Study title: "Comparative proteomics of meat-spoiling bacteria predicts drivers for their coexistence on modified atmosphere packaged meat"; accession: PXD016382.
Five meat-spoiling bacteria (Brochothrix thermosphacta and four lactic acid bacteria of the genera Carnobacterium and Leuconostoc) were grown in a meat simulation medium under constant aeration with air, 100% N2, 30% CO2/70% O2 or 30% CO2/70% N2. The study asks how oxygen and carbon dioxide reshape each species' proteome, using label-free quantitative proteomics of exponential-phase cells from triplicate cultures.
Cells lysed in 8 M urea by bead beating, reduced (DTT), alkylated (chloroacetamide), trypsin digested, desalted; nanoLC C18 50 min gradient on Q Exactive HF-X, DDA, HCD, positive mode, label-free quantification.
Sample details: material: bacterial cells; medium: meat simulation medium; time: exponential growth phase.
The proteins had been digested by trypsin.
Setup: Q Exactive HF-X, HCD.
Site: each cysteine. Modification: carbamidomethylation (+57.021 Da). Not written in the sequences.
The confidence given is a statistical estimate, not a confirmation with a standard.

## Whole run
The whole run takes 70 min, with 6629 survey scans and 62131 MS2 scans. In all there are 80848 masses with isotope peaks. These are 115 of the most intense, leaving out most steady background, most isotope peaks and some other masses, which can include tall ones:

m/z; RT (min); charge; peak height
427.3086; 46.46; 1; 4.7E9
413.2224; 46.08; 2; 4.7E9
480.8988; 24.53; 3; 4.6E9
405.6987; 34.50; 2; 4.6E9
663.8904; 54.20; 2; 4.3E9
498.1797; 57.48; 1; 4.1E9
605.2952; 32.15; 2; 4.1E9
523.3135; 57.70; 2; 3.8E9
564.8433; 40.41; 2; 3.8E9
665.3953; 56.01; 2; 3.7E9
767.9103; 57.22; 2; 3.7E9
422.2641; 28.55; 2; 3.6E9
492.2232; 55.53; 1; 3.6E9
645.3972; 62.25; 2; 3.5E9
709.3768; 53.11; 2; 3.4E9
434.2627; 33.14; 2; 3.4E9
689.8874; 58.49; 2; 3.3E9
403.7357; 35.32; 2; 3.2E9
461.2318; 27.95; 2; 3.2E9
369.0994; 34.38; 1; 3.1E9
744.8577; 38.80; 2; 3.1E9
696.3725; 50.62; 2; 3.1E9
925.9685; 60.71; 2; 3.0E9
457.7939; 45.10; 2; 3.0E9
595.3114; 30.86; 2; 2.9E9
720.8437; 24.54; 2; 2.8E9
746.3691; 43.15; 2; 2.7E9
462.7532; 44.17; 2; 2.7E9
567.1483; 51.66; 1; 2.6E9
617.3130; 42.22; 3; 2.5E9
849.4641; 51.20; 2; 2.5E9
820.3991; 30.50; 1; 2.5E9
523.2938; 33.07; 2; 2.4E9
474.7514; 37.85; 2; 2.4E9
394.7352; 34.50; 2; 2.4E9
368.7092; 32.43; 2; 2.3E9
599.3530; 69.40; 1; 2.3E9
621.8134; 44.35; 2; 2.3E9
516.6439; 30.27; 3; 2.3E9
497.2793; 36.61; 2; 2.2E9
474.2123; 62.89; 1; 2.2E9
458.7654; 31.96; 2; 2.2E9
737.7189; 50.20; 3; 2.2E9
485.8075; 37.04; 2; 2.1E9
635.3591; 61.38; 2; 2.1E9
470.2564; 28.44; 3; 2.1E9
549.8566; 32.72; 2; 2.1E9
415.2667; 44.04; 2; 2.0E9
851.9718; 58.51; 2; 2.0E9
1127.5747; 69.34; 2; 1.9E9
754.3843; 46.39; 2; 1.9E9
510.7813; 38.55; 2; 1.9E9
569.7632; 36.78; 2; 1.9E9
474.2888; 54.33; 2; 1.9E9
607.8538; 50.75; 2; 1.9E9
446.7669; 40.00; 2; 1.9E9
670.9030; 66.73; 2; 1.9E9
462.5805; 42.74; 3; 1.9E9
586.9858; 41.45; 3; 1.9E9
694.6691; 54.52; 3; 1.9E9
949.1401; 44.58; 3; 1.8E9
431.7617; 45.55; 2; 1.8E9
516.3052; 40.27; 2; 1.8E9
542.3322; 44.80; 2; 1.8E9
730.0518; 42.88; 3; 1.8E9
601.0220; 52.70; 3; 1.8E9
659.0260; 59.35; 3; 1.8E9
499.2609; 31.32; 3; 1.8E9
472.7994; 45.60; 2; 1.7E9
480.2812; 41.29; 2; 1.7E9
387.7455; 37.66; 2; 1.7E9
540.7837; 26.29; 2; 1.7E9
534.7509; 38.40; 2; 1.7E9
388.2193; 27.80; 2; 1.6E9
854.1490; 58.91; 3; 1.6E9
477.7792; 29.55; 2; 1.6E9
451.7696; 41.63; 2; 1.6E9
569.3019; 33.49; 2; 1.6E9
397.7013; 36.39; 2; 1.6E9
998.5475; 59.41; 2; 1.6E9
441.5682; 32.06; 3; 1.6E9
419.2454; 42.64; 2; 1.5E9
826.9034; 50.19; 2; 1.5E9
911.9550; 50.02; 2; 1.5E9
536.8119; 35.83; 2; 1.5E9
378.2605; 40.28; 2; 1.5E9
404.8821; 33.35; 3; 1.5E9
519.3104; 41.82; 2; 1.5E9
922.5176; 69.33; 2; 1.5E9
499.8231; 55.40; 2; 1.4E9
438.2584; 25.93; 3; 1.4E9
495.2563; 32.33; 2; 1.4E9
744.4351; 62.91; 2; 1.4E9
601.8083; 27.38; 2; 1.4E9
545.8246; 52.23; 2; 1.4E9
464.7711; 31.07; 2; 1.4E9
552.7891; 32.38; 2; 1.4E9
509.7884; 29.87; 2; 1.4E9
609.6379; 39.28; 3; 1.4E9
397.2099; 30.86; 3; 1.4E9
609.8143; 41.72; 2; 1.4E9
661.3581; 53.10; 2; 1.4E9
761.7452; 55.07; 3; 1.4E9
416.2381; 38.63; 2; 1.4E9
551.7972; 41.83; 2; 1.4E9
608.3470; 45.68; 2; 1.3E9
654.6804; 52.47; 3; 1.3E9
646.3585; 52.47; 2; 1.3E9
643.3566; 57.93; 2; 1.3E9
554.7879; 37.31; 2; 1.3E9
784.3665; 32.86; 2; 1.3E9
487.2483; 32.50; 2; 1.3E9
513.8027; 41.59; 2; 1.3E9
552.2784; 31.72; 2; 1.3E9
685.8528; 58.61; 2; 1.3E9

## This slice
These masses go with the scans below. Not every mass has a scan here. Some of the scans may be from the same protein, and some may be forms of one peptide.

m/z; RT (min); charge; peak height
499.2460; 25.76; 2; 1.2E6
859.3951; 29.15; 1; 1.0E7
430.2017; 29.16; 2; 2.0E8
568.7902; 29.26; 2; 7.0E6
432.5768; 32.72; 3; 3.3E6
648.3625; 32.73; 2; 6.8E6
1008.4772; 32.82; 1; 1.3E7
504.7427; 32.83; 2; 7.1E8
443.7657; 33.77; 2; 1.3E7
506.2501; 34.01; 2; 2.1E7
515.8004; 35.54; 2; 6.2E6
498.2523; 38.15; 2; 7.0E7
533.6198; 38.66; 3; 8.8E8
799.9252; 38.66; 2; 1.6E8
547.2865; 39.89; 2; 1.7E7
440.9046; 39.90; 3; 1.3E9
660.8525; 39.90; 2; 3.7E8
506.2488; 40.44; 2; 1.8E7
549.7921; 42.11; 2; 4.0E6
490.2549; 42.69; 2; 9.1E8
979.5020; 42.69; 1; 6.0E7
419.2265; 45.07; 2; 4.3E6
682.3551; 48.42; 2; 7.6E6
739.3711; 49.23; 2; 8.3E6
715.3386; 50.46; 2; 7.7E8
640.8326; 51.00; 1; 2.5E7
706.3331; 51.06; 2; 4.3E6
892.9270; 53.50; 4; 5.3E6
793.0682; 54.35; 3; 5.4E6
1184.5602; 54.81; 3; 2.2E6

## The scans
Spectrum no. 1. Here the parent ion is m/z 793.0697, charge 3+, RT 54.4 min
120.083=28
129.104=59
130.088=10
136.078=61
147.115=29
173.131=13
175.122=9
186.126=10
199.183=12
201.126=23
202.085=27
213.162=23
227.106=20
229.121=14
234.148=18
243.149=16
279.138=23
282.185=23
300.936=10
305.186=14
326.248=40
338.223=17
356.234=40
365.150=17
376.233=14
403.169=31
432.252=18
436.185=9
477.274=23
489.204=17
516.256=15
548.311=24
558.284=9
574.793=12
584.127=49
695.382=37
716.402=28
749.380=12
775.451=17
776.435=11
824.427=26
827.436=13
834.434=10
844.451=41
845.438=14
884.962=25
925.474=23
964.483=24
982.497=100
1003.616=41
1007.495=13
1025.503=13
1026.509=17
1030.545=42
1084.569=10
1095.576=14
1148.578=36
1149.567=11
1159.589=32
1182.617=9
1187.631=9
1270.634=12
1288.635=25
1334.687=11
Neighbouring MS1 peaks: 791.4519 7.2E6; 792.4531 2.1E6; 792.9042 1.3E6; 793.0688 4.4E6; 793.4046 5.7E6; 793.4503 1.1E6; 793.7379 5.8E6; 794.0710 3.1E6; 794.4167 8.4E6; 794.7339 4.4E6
Potential peptides:
1. GGKLPEFDYTSSLGTEFATAASK - 0.99
Source protein: Foldase protein PrsA (prsA, A0AAW9K2S6)
Peak labels: 120.08 (immonium F), 129.10 (y1-H2O), 130.09 (y1-NH3), 136.08 (immonium Y), 147.12 (y1), 234.15 (y2), 243.15 (b3), 305.19 (y3), 338.22 (b4-H2O), 356.23 (b4), 477.27 (y5), 489.20 (internal-PEFD), 548.31 (y6), 695.38 (y7), 824.43 (y8), 925.47 (y9), 964.48 (y10-H2O), 982.50 (y10), 1007.50 (b9), 1095.58 (y11), 1182.62 (y12)

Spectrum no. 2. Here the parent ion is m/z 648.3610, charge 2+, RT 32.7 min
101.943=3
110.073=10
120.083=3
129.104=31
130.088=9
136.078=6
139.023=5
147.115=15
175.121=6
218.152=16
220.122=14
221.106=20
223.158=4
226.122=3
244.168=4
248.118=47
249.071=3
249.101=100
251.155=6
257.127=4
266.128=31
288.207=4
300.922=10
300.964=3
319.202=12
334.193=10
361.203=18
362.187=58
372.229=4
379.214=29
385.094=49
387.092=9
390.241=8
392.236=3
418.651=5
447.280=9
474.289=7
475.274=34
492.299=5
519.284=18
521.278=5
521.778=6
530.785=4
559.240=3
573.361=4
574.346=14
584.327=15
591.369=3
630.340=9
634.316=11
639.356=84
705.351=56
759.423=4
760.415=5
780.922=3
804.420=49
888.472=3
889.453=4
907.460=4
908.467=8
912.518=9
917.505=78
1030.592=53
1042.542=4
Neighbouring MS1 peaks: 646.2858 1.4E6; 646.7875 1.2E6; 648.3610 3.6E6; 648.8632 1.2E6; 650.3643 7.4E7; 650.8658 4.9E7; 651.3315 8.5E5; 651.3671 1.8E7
Potential peptides:
1. QHILVADEATAK - 0.99
Source protein: Foldase protein PrsA (prsA, A0AAW9K2S6)
Peak labels: 110.07 (immonium H), 129.10 (y1-H2O), 130.09 (y1-NH3), 147.12 (y1), 218.15 (y2), 223.16 (internal-HI-CO), 248.12 (b2-H2O), 249.10 (b2-NH3), 251.16 (internal-HI), 266.13 (b2), 319.20 (y3), 361.20 (b3-H2O), 362.19 (b3-NH3), 372.23 (y4-H2O), 379.21 (b3), 390.24 (y4), 474.29 (b4-H2O), 475.27 (b4-NH3), 492.30 (b4), 519.28 (y5), 530.79 (b10-H2O++), 573.36 (b5-H2O), 574.35 (b5-NH3), 584.33 (y11++), 591.37 (b5), 634.32 (y6), 639.36 (precursor-H2O++), 705.35 (y7), 759.42 (b7-H2O), 760.42 (b7-NH3), 804.42 (y8), 888.47 (b8-H2O), 889.45 (b8-NH3), 917.51 (y9), 1030.59 (y10)

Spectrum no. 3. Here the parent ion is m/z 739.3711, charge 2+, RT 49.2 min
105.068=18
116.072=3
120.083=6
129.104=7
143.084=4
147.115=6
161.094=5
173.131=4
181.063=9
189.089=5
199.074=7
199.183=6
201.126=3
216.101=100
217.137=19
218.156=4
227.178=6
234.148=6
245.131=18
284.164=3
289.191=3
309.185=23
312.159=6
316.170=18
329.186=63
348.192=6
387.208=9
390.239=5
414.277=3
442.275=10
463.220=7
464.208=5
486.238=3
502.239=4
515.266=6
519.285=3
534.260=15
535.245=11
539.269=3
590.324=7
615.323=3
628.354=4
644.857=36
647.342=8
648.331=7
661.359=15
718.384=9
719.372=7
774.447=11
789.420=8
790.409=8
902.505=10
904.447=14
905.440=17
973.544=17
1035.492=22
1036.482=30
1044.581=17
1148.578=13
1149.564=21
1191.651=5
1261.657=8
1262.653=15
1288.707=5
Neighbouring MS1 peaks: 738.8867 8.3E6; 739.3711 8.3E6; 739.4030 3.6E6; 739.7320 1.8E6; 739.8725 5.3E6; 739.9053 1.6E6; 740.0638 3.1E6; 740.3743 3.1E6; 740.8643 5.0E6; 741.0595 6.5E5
Potential peptides: not identified

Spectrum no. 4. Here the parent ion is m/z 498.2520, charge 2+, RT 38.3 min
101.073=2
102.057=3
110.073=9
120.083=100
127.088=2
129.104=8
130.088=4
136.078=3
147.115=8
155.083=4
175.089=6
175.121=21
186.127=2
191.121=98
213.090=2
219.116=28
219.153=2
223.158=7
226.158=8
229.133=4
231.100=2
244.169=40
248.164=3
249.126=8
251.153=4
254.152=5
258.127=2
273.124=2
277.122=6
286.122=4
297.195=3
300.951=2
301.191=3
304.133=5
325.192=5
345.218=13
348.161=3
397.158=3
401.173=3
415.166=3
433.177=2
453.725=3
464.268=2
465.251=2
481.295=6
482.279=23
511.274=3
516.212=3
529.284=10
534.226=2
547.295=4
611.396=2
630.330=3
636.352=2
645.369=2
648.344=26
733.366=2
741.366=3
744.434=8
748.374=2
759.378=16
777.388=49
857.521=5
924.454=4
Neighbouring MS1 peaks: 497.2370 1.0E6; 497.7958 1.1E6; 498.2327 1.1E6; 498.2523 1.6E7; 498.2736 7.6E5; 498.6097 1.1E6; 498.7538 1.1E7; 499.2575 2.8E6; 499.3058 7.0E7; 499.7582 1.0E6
Potential peptides:
1. AFETW(+15.99)TPK - 0.90
Source protein: Foldase protein PrsA (prsA, A0AAW9K2S6)
Peak labels: 102.06 (immonium E), 120.08 (immonium F), 129.10 (y1-H2O), 130.09 (y1-NH3), 147.12 (y1), 191.12 (a2), 213.09 (internal-ET-H2O), 219.12 (b2), 226.16 (y2-H2O), 231.10 (internal-ET), 244.17 (y2), 249.13 (internal-FE-CO), 277.12 (internal-FE), 286.12 (internal-TW(+15.99)-H2O), 304.13 (internal-TW(+15.99)), 345.22 (y3), 348.16 (b3), 415.17 (internal-ETW(+15.99)-H2O), 433.18 (internal-ETW(+15.99)), 453.73 (y7-H2O++), 529.28 (y4-H2O), 534.23 (internal-ETW(+15.99)T), 547.30 (y4), 630.33 (y5-H2O), 648.34 (y5), 759.38 (y6-H2O), 777.39 (y6), 924.45 (y7)

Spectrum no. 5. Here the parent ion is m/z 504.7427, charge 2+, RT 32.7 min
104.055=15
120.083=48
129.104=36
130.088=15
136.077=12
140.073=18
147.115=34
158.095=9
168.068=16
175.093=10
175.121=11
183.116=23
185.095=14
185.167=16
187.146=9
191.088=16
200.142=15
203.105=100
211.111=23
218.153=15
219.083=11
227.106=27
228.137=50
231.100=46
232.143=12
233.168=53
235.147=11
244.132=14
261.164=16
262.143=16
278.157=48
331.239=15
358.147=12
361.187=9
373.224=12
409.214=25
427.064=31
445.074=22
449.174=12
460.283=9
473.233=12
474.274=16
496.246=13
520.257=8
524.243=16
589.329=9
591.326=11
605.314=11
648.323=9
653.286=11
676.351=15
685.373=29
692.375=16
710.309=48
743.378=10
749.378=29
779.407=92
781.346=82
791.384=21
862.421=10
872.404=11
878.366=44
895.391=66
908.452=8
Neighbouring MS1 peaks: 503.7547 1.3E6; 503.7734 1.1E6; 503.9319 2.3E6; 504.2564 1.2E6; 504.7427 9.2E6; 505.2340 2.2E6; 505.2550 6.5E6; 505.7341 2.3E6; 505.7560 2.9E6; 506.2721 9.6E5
Potential peptides:
1. INAGEDFDK - 0.99
Source protein: Foldase protein PrsA (prsA, A0AAW9K2S6)
Peak labels: 120.08 (immonium F), 129.10 (y1-H2O), 130.09 (y1-NH3), 147.12 (y1), 200.14 (a2), 211.11 (b2-NH3), 228.14 (b2), 244.13 (y2-H2O), 262.14 (y2), 409.21 (y3), 449.17 (internal-GEDF), 524.24 (y4), 653.29 (y5), 710.31 (y6), 781.35 (y7), 878.37 (y8-NH3), 895.39 (y8)
Probable co-eluting peptide: M(+15.99)ADAMIEGR [z=2] - 175.12 (y1), 219.08 (b2), 232.14 (y2), 361.19 (y3), 474.27 (y4), 605.31 (y5), 676.35 (y6), 791.38 (y7), 862.42 (y8)

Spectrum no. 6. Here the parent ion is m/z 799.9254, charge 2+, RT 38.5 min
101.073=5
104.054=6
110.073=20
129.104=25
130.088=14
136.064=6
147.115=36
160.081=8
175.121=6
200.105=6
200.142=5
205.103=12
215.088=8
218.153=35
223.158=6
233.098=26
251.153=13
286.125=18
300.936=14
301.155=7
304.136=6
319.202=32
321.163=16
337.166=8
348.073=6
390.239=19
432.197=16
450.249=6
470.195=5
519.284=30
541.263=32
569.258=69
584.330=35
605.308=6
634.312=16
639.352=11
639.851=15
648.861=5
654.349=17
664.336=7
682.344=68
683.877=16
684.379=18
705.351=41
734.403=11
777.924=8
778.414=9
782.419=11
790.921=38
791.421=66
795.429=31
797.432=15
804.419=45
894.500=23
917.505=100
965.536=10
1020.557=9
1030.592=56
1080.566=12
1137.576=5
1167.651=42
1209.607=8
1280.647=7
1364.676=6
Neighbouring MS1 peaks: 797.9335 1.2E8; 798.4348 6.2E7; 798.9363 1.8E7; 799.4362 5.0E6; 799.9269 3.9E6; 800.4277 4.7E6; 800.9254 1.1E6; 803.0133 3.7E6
Compared with scan 2, this peptide measures about 303.13 Da heavier. Recurring here: that scan's y4, y5, y6, y7, y8, y9, y10 and y11++. Moved by the same mass: that scan's b2 to 569.26 (b5 here), b3 to 682.34 (b6 here), b4 to 795.43 (b7 here), b5 to 894.50 (b8 here).
Potential peptides:
1. MTAQHILVADEATAK - 0.99
Source protein: Foldase protein PrsA (prsA, A0AAW9K2S6)
Peak labels: 101.07 (immonium Q), 104.05 (immonium M), 110.07 (immonium H), 129.10 (y1-H2O), 130.09 (y1-NH3), 147.12 (y1), 200.11 (internal-AQ), 200.14 (y2-H2O), 205.10 (a2), 215.09 (b2-H2O), 218.15 (y2), 223.16 (internal-HI-CO), 233.10 (b2), 251.15 (internal-HI), 286.13 (b3-H2O), 301.16 (internal-TAQ), 304.14 (b3), 319.20 (y3), 337.17 (internal-AQH), 390.24 (y4), 432.20 (b4), 450.25 (y9-H2O++), 519.28 (y5), 541.26 (a5), 569.26 (b5), 584.33 (y11++), 605.31 (b11++), 634.31 (y6), 639.35 (y12-H2O++), 639.85 (y12-NH3++), 654.35 (a6), 664.34 (b6-H2O), 682.34 (b6), 683.88 (y13++), 684.38 (y13++ iso1), 705.35 (y7), 734.40 (y14++), 790.92 (precursor-H2O++), 791.42 (precursor-H2O++ iso1), 795.43 (b7), 804.42 (y8), 894.50 (b8), 917.51 (y9), 965.54 (b9), 1030.59 (y10), 1080.57 (b10), 1167.65 (y11), 1209.61 (b11), 1280.65 (b12), 1364.68 (b13-NH3)

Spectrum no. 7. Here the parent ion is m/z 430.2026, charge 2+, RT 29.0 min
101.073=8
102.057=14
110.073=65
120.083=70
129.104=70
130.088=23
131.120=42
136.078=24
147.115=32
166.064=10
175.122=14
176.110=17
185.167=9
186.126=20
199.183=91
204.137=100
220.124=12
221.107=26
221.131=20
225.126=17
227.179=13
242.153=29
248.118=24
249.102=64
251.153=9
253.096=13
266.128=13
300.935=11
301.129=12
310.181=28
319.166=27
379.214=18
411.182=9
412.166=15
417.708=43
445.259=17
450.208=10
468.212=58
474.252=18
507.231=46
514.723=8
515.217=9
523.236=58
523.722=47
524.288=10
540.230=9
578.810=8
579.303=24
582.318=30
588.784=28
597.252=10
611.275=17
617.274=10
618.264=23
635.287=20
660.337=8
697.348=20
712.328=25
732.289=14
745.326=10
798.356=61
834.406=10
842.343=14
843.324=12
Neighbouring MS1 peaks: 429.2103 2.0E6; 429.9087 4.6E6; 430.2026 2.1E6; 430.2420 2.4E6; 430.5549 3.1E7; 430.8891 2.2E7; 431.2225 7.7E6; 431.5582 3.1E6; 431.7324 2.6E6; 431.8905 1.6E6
Potential peptides:
1. FTDADYK - 0.90
Source protein: Foldase protein PrsA (prsA, A0AAW9K2S6)
Peak labels: 120.08 (immonium F), 130.09 (y1-NH3), 136.08 (immonium Y), 147.12 (y1), 221.13 (a2), 310.18 (y2), 611.28 (y5), 712.33 (y6)

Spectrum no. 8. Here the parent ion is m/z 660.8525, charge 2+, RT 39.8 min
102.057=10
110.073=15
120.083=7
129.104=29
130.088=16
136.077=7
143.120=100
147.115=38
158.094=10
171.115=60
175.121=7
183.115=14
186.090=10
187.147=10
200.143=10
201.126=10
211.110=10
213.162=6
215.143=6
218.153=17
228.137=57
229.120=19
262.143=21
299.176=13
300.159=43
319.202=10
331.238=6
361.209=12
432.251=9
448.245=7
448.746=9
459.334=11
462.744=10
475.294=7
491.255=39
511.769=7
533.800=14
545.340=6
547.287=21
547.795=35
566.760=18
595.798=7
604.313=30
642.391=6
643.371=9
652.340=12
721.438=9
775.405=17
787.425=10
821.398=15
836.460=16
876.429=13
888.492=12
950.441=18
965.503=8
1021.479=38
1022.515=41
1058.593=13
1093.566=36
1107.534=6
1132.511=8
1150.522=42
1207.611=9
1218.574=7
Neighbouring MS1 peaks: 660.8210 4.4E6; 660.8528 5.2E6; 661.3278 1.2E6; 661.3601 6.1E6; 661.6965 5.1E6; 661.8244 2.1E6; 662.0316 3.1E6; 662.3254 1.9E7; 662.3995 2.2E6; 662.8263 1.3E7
Against scan 5, the neutral mass is about 312.22 Da heavier. Shared peaks include that scan's b2 and y1. Moved by the same mass: that scan's y3 to 721.44 (y6 here), y4 to 836.46 (y7 here), y5 to 965.50 (y8 here), y7 to 1093.57 (y10 here), y8 to 1207.61 (y11 here).
Potential peptides:
1. INAGEDFDKLAK - 0.99
Source protein: Foldase protein PrsA (prsA, A0AAW9K2S6)
Peak labels: 102.06 (immonium E), 120.08 (immonium F), 129.10 (y1-H2O), 130.09 (y1-NH3), 147.12 (y1), 200.14 (a2), 201.13 (y2-NH3), 211.11 (b2-NH3), 218.15 (y2), 228.14 (b2), 299.18 (b3), 331.24 (y3), 459.33 (y4), 511.77 (y9++), 547.29 (y10++), 595.80 (y11-NH3++), 604.31 (y11++), 652.34 (precursor-NH3++), 721.44 (y6), 836.46 (y7), 965.50 (y8), 1093.57 (y10), 1207.61 (y11)

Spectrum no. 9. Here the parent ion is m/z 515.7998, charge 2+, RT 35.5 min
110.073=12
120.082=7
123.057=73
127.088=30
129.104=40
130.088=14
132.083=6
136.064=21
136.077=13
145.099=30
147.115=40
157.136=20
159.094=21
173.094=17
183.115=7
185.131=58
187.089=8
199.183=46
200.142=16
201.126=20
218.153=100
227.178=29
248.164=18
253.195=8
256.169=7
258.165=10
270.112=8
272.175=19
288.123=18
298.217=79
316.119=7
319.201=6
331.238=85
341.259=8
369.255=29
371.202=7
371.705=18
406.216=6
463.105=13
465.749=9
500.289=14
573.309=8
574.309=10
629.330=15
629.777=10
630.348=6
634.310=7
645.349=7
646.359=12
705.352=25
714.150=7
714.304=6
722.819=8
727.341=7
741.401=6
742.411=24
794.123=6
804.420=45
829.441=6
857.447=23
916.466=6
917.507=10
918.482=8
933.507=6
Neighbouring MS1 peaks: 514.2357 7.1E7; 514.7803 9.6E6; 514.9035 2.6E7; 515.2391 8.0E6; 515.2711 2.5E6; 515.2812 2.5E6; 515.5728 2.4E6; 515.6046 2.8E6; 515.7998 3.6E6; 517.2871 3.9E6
Relative to scan 2, the neutral mass is about 265.12 Da lighter. Shared peaks include scan 2's y1, y2, y3, y6, y7, y8 and y9. Moved by the same mass: scan 2's b4 to 227.18 (b2 here).
Potential peptides:
1. ILVADEATAK - 0.99
Source protein: Foldase protein PrsA (prsA, A0AAW9K2S6)
Peak labels: 129.10 (y1-H2O), 130.09 (y1-NH3), 147.12 (y1), 199.18 (a2), 200.14 (y2-H2O), 201.13 (y2-NH3), 218.15 (y2), 227.18 (b2), 316.12 (internal-ADE), 319.20 (y3), 634.31 (y6), 705.35 (y7), 804.42 (y8), 917.51 (y9)

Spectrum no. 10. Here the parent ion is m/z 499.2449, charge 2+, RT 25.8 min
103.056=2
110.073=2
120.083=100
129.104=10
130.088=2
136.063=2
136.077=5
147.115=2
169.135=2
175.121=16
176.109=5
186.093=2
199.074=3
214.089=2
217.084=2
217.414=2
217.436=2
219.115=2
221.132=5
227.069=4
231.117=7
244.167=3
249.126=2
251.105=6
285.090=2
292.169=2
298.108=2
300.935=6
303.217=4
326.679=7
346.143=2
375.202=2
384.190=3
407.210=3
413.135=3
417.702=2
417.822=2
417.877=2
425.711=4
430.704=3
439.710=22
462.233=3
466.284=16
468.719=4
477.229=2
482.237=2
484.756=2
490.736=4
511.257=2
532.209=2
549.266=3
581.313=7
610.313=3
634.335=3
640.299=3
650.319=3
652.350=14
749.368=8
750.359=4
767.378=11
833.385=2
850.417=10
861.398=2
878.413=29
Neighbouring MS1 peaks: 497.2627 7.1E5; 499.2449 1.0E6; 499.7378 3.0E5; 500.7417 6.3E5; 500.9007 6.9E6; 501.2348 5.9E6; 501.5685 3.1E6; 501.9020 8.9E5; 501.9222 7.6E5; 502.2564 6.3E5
Potential peptides:
1. FT(-18.01)DADYKR - 0.85
2. other - 0.15
Source protein: Foldase protein PrsA (prsA, A0AAW9K2S6)
Peak labels: 120.08 (immonium F), 136.08 (immonium Y), 175.12 (y1), 199.07 (internal-T(-18.01)D), 231.12 (b2), 292.17 (internal-YK), 303.22 (y2), 326.68 (y5++), 346.14 (b3), 384.19 (y6++), 425.71 (y7++), 466.28 (y3), 490.74 (precursor-NH3++), 532.21 (b5), 581.31 (y4), 634.34 (y5-H2O), 652.35 (y5), 749.37 (y6-H2O), 750.36 (y6-NH3), 767.38 (y6), 833.39 (y7-NH3), 850.42 (y7)

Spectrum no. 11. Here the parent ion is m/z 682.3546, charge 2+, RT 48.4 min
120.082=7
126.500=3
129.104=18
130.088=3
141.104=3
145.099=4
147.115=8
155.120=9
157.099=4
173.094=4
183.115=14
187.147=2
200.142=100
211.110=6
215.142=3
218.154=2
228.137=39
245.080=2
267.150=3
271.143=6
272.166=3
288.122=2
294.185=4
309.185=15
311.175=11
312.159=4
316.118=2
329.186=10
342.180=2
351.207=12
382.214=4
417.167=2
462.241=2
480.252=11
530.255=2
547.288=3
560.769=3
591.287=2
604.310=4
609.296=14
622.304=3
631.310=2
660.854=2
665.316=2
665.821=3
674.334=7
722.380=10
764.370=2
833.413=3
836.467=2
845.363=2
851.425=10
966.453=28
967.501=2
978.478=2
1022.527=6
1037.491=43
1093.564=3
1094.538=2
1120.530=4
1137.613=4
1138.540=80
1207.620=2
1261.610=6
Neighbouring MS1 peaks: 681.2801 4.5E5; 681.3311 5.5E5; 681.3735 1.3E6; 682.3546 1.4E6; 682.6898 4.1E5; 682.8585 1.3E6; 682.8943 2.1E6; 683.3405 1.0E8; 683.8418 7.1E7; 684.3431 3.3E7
Potential peptides:
1. (+43.01)-INAGEDFDKLAK - 0.40
2. other - 0.60
Source protein: Foldase protein PrsA (prsA, A0AAW9K2S6), if the peptide is right
Peak labels: 120.08 (immonium F), 129.10 (a1), 130.09 (y1-NH3), 147.12 (y1), 157.10 (b1), 200.14 (y2-H2O), 218.15 (y2), 271.14 (b2), 342.18 (b3), 547.29 (y10++), 604.31 (y11++), 609.30 (b11++), 836.47 (y7), 1022.53 (y9), 1093.56 (y10), 1207.62 (y11)

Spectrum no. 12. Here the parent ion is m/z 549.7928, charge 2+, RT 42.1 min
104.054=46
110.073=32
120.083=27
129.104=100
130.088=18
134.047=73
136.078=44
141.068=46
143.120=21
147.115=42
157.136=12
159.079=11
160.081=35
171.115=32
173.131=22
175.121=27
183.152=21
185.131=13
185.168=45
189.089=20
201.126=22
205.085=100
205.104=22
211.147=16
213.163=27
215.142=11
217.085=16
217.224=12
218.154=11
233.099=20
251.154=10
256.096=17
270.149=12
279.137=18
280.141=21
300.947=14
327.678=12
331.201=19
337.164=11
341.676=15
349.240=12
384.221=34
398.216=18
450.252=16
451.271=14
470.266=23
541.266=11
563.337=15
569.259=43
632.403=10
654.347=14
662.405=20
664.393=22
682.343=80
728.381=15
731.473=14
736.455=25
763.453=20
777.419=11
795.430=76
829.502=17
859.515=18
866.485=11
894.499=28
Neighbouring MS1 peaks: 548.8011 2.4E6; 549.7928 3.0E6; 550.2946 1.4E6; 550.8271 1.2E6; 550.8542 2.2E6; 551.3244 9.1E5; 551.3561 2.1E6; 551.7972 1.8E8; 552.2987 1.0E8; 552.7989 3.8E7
Compared with scan 6, this peptide measures about 500.27 Da lighter. Shared peaks include that scan's b2, b5, b6, b7 and b8. Moved by the same mass: scan 6's y6 to 134.05 (y1 here), y7 to 205.09 (y2 here).
Potential peptides:
1. MTAQHILVAD - 0.99
Source protein: Foldase protein PrsA (prsA, A0AAW9K2S6)
Peak labels: 104.05 (immonium M), 110.07 (immonium H), 134.05 (y1), 205.09 (y2), 205.10 (a2), 233.10 (b2), 337.16 (internal-AQH), 341.68 (b6++), 398.22 (b7++), 450.25 (internal-AQHI), 541.27 (a5), 569.26 (b5), 654.35 (a6), 682.34 (b6), 777.42 (b7-H2O), 795.43 (b7), 866.49 (y8), 894.50 (b8)

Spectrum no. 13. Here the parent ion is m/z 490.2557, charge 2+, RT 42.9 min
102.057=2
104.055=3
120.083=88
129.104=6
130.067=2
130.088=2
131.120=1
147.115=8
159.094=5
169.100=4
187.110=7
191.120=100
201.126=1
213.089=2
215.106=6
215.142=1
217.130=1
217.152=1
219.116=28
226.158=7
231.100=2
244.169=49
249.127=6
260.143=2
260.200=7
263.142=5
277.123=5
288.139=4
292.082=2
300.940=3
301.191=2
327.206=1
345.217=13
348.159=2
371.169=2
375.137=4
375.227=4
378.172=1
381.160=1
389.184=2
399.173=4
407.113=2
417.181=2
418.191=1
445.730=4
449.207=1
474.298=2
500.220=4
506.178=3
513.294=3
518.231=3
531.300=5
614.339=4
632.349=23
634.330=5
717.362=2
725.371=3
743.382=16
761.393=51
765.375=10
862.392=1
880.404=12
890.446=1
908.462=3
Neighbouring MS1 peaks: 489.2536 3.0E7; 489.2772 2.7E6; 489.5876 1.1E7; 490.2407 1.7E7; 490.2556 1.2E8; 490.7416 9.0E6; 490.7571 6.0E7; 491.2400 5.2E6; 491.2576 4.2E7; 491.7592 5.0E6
Against scan 4, this peptide measures about 15.99 Da lighter. Shared peaks include that scan's b2, b3, y1, y2 and y3. Shifted by that mass: that scan's y4 to 531.30, y5 to 632.35, y6 to 761.39, y7 to 908.46.
Potential peptides:
1. AFETWTPK - 0.99
Source protein: Foldase protein PrsA (prsA, A0AAW9K2S6)
Peak labels: 102.06 (immonium E), 120.08 (immonium F), 129.10 (y1-H2O), 130.09 (y1-NH3), 147.12 (y1), 159.09 (immonium W), 191.12 (a2), 213.09 (internal-ET-H2O), 219.12 (b2), 226.16 (y2-H2O), 231.10 (internal-ET), 244.17 (y2), 249.13 (internal-FE-CO), 260.14 (internal-TW-CO), 277.12 (internal-FE), 288.14 (internal-TW), 327.21 (y3-H2O), 345.22 (y3), 348.16 (b3), 378.17 (internal-FET), 399.17 (internal-ETW-H2O), 417.18 (internal-ETW), 445.73 (y7-H2O++), 449.21 (b4), 513.29 (y4-H2O), 518.23 (internal-ETWT), 531.30 (y4), 614.34 (y5-H2O), 632.35 (y5), 743.38 (y6-H2O), 761.39 (y6), 890.45 (y7-H2O), 908.46 (y7)
Probable co-eluting peptide: VDMCVDLK [z=2] - 215.11 (b2), 260.20 (y2), 375.23 (y3), 474.30 (y4), 506.18 (b4), 634.33 (y5), 765.38 (y6), 880.40 (y7)

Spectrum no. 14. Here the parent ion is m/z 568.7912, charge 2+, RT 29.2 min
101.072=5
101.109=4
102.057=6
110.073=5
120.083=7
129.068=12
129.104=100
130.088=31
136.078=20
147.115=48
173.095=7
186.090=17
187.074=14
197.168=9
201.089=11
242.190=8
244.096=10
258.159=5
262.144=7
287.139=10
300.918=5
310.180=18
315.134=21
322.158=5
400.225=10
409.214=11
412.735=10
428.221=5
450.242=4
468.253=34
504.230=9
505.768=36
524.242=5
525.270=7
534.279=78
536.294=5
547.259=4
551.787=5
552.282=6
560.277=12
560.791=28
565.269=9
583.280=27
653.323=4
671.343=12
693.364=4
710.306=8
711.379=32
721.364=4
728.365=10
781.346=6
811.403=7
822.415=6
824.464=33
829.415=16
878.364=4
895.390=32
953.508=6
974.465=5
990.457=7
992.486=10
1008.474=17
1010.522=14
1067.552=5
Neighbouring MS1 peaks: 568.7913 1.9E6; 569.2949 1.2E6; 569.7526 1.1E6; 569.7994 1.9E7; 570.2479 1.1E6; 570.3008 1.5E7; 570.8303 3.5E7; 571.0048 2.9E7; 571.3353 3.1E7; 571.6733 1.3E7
Compared with scan 5, the neutral mass is about 128.10 Da heavier. Shared peaks include scan 5's y1, y2, y3, y4, y6, y7 and y8.
Potential peptides:
1. KINAGEDFDK - 0.99
Source protein: Foldase protein PrsA (prsA, A0AAW9K2S6)
Peak labels: 101.11 (a1), 102.06 (immonium E), 120.08 (immonium F), 129.10 (y1-H2O), 130.09 (y1-NH3), 147.12 (y1), 242.19 (b2), 262.14 (y2), 409.21 (y3), 524.24 (y4), 560.28 (precursor-NH3++), 710.31 (y6), 728.37 (b7), 781.35 (y7), 878.36 (y8-NH3), 895.39 (y8), 990.46 (b9), 1008.47 (y9)

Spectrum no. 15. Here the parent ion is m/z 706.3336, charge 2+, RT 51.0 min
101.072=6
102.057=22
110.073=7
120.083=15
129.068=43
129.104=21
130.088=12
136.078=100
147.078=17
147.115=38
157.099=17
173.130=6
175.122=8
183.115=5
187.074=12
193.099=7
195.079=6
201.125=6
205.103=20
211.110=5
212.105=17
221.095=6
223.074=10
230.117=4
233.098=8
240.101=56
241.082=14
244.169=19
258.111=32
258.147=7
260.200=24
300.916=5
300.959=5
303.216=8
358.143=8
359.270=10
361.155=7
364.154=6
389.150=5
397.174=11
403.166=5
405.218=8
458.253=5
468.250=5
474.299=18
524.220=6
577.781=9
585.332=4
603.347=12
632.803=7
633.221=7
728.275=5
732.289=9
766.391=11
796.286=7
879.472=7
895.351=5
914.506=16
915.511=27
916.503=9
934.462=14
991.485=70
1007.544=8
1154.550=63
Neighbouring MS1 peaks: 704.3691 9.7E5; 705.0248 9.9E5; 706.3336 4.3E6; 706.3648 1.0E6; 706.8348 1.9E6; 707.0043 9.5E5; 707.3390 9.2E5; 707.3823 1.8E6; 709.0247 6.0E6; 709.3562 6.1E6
Potential peptides:
1. EQYGD(-18.01)SFEDVLK - 0.55
2. EQYGDS(-18.01)FEDVLK - 0.30
3. other - 0.15
Source protein: Foldase protein PrsA (prsA, A0AAW9K2S6)
Peak labels (first sequence): 101.07 (immonium Q), 102.06 (a1), 120.08 (immonium F), 129.10 (y1-H2O), 130.09 (y1-NH3), 136.08 (immonium Y), 147.12 (y1), 193.10 (internal-YG-CO), 221.10 (internal-YG), 230.12 (a2), 240.10 (b2-H2O), 241.08 (b2-NH3), 258.11 (b2), 260.20 (y2), 359.27 (y3), 364.15 (internal-SFE), 389.15 (internal-GD(-18.01)SF), 403.17 (b3-H2O), 474.30 (y4), 577.78 (y10++), 585.33 (y5-H2O), 603.35 (y5), 632.80 (y11-H2O++), 934.46 (y8), 991.49 (y9), 1154.55 (y10)

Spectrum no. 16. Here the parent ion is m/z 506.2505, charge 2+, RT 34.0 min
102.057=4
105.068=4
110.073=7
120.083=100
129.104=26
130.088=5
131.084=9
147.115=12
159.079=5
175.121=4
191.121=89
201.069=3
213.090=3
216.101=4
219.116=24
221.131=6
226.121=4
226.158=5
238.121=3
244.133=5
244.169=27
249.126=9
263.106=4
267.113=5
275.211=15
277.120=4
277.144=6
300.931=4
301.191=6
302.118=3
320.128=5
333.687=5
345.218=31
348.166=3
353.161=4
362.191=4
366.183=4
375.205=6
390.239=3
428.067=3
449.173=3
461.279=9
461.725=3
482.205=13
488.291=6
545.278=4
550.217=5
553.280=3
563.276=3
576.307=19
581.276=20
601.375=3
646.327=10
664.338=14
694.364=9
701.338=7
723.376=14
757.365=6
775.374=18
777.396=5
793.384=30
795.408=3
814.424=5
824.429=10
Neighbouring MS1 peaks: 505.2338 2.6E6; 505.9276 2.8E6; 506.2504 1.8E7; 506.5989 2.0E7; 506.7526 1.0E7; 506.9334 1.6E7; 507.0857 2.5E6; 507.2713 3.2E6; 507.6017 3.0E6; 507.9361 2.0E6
Relative to scan 13, the neutral mass is about 31.99 Da heavier. Shared peaks include scan 13's b2, y1, y2 and y3. Shifted by that mass: that scan's y5 to 664.34, y6 to 793.38.
Potential peptides:
1. AFETW(+31.99)TPK - 0.90
Source protein: Foldase protein PrsA (prsA, A0AAW9K2S6)
Peak labels: 102.06 (immonium E), 120.08 (immonium F), 129.10 (y1-H2O), 130.09 (y1-NH3), 147.12 (y1), 191.12 (a2), 219.12 (b2), 226.16 (y2-H2O), 244.17 (y2), 249.13 (internal-FE-CO), 277.12 (internal-FE), 302.12 (internal-TW(+31.99)-H2O), 320.13 (internal-TW(+31.99)), 345.22 (y3), 449.17 (internal-ETW(+31.99)), 461.73 (y7-H2O++), 545.28 (y4-H2O), 646.33 (y5-H2O), 664.34 (y5), 775.37 (y6-H2O), 793.38 (y6)

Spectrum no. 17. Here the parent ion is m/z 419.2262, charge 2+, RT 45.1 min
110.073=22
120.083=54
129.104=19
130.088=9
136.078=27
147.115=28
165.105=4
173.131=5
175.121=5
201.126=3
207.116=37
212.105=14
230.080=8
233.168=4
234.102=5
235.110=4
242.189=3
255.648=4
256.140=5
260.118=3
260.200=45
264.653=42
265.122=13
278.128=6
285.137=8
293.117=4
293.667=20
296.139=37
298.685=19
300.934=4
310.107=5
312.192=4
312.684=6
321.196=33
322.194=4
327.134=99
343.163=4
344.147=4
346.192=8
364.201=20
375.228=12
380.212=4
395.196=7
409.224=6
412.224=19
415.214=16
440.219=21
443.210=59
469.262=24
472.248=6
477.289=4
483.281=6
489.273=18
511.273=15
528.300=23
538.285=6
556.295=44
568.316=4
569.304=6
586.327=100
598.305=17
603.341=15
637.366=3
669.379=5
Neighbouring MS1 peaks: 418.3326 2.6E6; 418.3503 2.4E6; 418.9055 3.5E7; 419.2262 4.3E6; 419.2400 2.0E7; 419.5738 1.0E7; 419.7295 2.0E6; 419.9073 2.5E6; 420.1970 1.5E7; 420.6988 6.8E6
Potential peptides: unidentified

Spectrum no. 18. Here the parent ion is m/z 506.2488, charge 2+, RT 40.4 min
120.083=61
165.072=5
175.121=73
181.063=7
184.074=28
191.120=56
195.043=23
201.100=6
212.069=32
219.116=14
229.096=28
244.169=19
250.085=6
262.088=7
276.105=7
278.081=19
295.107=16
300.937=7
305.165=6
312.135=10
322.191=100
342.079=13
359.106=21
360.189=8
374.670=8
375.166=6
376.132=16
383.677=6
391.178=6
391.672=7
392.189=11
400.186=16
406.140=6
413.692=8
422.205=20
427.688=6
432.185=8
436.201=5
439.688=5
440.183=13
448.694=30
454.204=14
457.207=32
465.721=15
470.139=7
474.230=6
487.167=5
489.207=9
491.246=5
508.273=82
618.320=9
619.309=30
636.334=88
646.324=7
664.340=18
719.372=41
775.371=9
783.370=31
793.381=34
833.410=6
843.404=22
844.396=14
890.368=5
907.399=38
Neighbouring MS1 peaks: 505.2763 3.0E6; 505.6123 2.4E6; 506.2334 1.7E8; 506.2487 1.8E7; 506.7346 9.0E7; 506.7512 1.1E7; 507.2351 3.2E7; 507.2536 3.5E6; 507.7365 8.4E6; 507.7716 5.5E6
Potential peptides: none found

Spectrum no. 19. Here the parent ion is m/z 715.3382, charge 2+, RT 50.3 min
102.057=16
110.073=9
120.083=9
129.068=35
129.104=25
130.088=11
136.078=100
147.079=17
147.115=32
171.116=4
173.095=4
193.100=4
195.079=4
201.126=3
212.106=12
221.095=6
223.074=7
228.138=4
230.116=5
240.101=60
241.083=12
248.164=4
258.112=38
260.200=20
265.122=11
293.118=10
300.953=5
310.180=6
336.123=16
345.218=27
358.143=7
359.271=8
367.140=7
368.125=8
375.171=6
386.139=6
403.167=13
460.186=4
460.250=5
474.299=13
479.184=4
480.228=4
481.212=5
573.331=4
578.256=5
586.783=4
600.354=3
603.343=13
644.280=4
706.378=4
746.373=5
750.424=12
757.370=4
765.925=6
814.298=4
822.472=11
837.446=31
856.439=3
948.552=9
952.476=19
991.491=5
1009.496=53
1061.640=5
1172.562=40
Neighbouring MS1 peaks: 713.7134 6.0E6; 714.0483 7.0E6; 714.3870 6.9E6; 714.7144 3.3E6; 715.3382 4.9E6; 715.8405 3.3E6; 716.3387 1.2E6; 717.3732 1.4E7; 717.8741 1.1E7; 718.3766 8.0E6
Potential peptides:
1. EQYGDSFEDVLK - 0.99
Source protein: Foldase protein PrsA (prsA, A0AAW9K2S6)
Peak labels: 102.06 (a1), 120.08 (immonium F), 129.10 (y1-H2O), 130.09 (y1-NH3), 136.08 (immonium Y), 147.12 (y1), 193.10 (internal-YG-CO), 221.10 (internal-YG), 230.12 (a2), 240.10 (b2-H2O), 241.08 (b2-NH3), 258.11 (b2), 260.20 (y2), 336.12 (internal-YGD), 359.27 (y3), 403.17 (b3-H2O), 460.19 (b4-H2O), 474.30 (y4), 479.18 (internal-DSFE), 586.78 (y10++), 603.34 (y5), 837.45 (y7), 952.48 (y8), 991.49 (y9-H2O), 1009.50 (y9), 1172.56 (y10)
Probable co-eluting peptide: DNHLYIVIDPTK [z=2] - 248.16 (y2), 345.22 (y3), 367.14 (b3), 460.25 (y4), 480.23 (b4), 573.33 (y5), 948.55 (y8), 1061.64 (y9)

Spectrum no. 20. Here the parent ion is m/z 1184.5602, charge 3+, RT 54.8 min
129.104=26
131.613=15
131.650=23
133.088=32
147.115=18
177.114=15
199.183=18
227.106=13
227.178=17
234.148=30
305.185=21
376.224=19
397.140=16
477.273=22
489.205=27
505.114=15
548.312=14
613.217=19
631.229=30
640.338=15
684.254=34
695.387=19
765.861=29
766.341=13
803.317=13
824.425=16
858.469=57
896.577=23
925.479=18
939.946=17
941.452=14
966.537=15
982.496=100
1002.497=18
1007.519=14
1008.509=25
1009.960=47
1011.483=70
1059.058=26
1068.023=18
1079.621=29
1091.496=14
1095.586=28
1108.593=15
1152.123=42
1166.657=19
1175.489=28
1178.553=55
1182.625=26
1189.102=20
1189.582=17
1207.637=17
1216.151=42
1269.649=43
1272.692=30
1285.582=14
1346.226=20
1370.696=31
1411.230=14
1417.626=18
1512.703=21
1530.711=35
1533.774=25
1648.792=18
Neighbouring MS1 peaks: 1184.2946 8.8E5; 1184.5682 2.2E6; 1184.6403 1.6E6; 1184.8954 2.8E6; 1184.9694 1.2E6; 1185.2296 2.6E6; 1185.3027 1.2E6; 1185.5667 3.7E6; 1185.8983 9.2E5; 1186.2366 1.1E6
Compared with scan 1, the neutral mass is about 1174.47 Da heavier. Recurring here: scan 1's y5, y6, y7, y8, y9, y10, y11 and y12. Moved by the same mass: scan 1's b3 to 1417.63 (b14 here), b4 to 1530.71 (b15 here).
Potential peptides:
1. EN(-17.03)STDTATKEDGGKLPEFDYTSSLGTEFATAASK - 0.70
2. other - 0.30
Source protein: Foldase protein PrsA (prsA, A0AAW9K2S6), if the peptide is right
Peak labels: 129.10 (y1-H2O), 147.12 (y1), 227.11 (internal-PE), 234.15 (y2), 305.19 (y3), 376.22 (y4), 397.14 (b4-H2O), 477.27 (y5), 489.21 (internal-PEFD), 548.31 (y6), 613.22 (b6-H2O), 631.23 (b6), 684.25 (b7-H2O), 695.39 (y7), 765.86 (b15++), 803.32 (b8), 824.43 (y8), 925.48 (y9), 982.50 (y10), 1009.96 (b19++), 1011.48 (y19++), 1068.02 (y20++), 1091.50 (b20++), 1095.59 (y11), 1175.49 (b11), 1178.55 (precursor-H2O+++), 1182.63 (y12), 1189.10 (y23++), 1269.65 (y13), 1285.58 (b24++), 1370.70 (y14), 1417.63 (b14), 1512.70 (b15-H2O), 1530.71 (b15), 1533.77 (y15), 1648.79 (y16)

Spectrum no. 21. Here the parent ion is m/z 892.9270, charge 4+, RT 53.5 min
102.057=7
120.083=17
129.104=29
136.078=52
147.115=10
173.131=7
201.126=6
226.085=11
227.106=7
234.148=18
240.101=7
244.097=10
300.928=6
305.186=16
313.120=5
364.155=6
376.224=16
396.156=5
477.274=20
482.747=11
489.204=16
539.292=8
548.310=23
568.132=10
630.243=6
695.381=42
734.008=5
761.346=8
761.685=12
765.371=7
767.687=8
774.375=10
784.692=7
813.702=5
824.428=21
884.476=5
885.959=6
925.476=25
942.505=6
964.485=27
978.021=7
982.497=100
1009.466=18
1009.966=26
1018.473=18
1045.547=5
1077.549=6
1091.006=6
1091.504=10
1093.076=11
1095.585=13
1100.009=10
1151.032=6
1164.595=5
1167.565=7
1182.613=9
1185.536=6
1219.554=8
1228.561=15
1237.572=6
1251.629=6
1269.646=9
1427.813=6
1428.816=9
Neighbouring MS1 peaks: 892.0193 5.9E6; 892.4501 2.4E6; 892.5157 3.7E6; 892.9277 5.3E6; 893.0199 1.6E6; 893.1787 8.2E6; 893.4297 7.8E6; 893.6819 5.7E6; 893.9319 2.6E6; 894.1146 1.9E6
Relative to scan 1, this peptide measures about 1191.49 Da heavier. The peaks in common include that scan's y5, y6, y7, y8, y9, y10, y11 and y12.
Potential peptides:
1. ENSTDTATKEDGGKLPEFDYTSSLGTEFATAASK - 0.99
Source protein: Foldase protein PrsA (prsA, A0AAW9K2S6)
Peak labels: 102.06 (a1), 120.08 (immonium F), 129.10 (y1-H2O), 136.08 (immonium Y), 147.12 (y1), 173.13 (internal-SL-CO), 201.13 (internal-SL), 226.09 (b2-H2O), 227.11 (internal-PE), 234.15 (y2), 244.10 (b2), 305.19 (y3), 313.12 (b3-H2O), 376.22 (y4), 477.27 (y5), 482.75 (y10-H2O++), 489.20 (internal-PEFD), 539.29 (y11-H2O++), 548.31 (y6), 630.24 (b6-H2O), 695.38 (y7), 765.37 (b15-H2O++), 774.38 (b15++), 824.43 (y8), 925.48 (y9), 964.49 (y10-H2O), 982.50 (y10), 1009.47 (b19-H2O++), 1009.97 (b19-NH3++), 1018.47 (b19++), 1091.01 (b20-H2O++), 1091.50 (b20-H2O++ iso1), 1095.59 (y11), 1100.01 (b20++), 1164.60 (y12-H2O), 1182.61 (y12), 1185.54 (b22-NH3++), 1228.56 (b23-H2O++), 1237.57 (b23++), 1251.63 (y13-H2O), 1269.65 (y13)

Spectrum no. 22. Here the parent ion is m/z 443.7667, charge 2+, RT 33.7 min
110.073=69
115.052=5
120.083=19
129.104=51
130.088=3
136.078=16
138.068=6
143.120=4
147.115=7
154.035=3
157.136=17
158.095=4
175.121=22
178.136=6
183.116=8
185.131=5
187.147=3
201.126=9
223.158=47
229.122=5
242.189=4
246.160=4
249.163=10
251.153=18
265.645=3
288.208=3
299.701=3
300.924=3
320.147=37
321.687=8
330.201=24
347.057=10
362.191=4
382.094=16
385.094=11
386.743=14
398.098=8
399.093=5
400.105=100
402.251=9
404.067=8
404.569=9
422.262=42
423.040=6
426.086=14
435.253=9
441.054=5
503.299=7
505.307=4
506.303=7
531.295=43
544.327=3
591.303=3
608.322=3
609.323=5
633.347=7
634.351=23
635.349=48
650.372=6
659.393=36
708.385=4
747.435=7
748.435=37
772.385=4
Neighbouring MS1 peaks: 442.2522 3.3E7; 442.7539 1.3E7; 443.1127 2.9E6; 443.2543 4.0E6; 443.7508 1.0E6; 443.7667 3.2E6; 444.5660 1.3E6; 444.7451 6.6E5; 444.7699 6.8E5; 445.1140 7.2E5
Potential peptides:
1. (+43.01)-ALKENIR - 0.85
2. other - 0.15
Source protein: Foldase protein PrsA (prsA, A0AAW9K2S6)
Peak labels: 115.05 (b1), 158.10 (y1-NH3), 175.12 (y1), 288.21 (y2), 321.69 (y5-NH3++), 330.20 (y5++), 386.74 (y6++), 402.25 (y3), 435.25 (precursor-NH3++), 531.30 (y4), 659.39 (y5)

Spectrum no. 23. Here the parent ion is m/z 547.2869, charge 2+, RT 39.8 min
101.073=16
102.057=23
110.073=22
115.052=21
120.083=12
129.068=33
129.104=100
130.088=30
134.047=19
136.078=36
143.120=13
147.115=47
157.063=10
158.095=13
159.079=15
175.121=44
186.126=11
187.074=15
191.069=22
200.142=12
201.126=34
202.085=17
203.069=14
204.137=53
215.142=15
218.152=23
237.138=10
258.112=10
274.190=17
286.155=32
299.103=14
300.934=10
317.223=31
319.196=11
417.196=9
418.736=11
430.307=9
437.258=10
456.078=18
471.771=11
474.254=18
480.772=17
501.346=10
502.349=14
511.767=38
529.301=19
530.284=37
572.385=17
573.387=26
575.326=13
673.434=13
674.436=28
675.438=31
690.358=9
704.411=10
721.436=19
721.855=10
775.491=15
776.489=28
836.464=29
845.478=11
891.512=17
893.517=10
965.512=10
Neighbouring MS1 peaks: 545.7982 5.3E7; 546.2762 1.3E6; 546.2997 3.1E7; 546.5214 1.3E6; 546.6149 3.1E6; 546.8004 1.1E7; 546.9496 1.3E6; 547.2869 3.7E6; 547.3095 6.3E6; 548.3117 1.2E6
Compared with scan 8, the neutral mass is about 227.13 Da lighter. The two peak together, so the shorter may have broken off the longer in the ion source. The peaks in common include that scan's y1, y2, y6, y7, y8 and y9++.
Potential peptides:
1. AGEDFDKLAK - 0.99
Source protein: Foldase protein PrsA (prsA, A0AAW9K2S6)
Peak labels: 101.07 (a2), 102.06 (immonium E), 120.08 (immonium F), 129.07 (b2), 129.10 (y1-H2O), 130.09 (y1-NH3), 147.12 (y1), 200.14 (y2-H2O), 201.13 (y2-NH3), 218.15 (y2), 258.11 (b3), 418.74 (y7++), 474.25 (y8-H2O++), 511.77 (y9++), 704.41 (y6-NH3), 721.44 (y6), 836.46 (y7), 965.51 (y8)

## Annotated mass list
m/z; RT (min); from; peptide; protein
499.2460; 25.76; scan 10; FT(-18.01)DADYKR; prsA
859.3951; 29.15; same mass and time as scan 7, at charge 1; FTDADYK; prsA
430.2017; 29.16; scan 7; FTDADYK; prsA
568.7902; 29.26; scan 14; KINAGEDFDK; prsA
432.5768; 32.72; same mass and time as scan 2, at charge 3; QHILVADEATAK; prsA
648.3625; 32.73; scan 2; QHILVADEATAK; prsA
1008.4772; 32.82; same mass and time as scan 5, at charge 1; INAGEDFDK; prsA
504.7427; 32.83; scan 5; INAGEDFDK; prsA
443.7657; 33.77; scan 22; (+43.01)-ALKENIR; prsA
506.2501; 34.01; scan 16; AFETW(+31.99)TPK; prsA
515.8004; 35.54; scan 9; ILVADEATAK; prsA
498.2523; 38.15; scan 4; AFETW(+15.99)TPK; prsA
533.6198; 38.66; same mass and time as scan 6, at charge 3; MTAQHILVADEATAK; prsA
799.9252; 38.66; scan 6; MTAQHILVADEATAK; prsA
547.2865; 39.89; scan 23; AGEDFDKLAK; prsA
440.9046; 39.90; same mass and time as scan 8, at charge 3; INAGEDFDKLAK; prsA
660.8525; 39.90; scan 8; INAGEDFDKLAK; prsA
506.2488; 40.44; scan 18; not assigned; -
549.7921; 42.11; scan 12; MTAQHILVAD; prsA
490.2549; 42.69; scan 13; AFETWTPK; prsA
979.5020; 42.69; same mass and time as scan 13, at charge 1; AFETWTPK; prsA
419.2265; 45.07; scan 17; not assigned; -
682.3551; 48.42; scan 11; (+43.01)-INAGEDFDKLAK (only a guess); prsA, if the peptide is right
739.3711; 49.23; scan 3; not assigned; -
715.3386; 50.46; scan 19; EQYGDSFEDVLK; prsA
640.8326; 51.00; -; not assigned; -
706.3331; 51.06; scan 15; EQYGD(-18.01)SFEDVLK (site uncertain); prsA
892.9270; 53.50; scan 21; ENSTDTATKEDGGKLPEFDYTSSLGTEFATAASK; prsA
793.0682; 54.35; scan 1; GGKLPEFDYTSSLGTEFATAASK; prsA
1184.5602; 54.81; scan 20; EN(-17.03)STDTATKEDGGKLPEFDYTSSLGTEFATAASK (uncertain); prsA, if the peptide is right

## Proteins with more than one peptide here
- Scans 1, 2, 4, 5, 6, 7, 8, 9, 10, 12, 13, 14, 15, 16, 19, 21, 22 and 23: 15 peptides of Foldase protein PrsA (prsA, A0AAW9K2S6). These scans cover residues 84-95, 103-109, 124-154 and 159-205 of its 299 residues. Scans 11 and 20 may belong here too.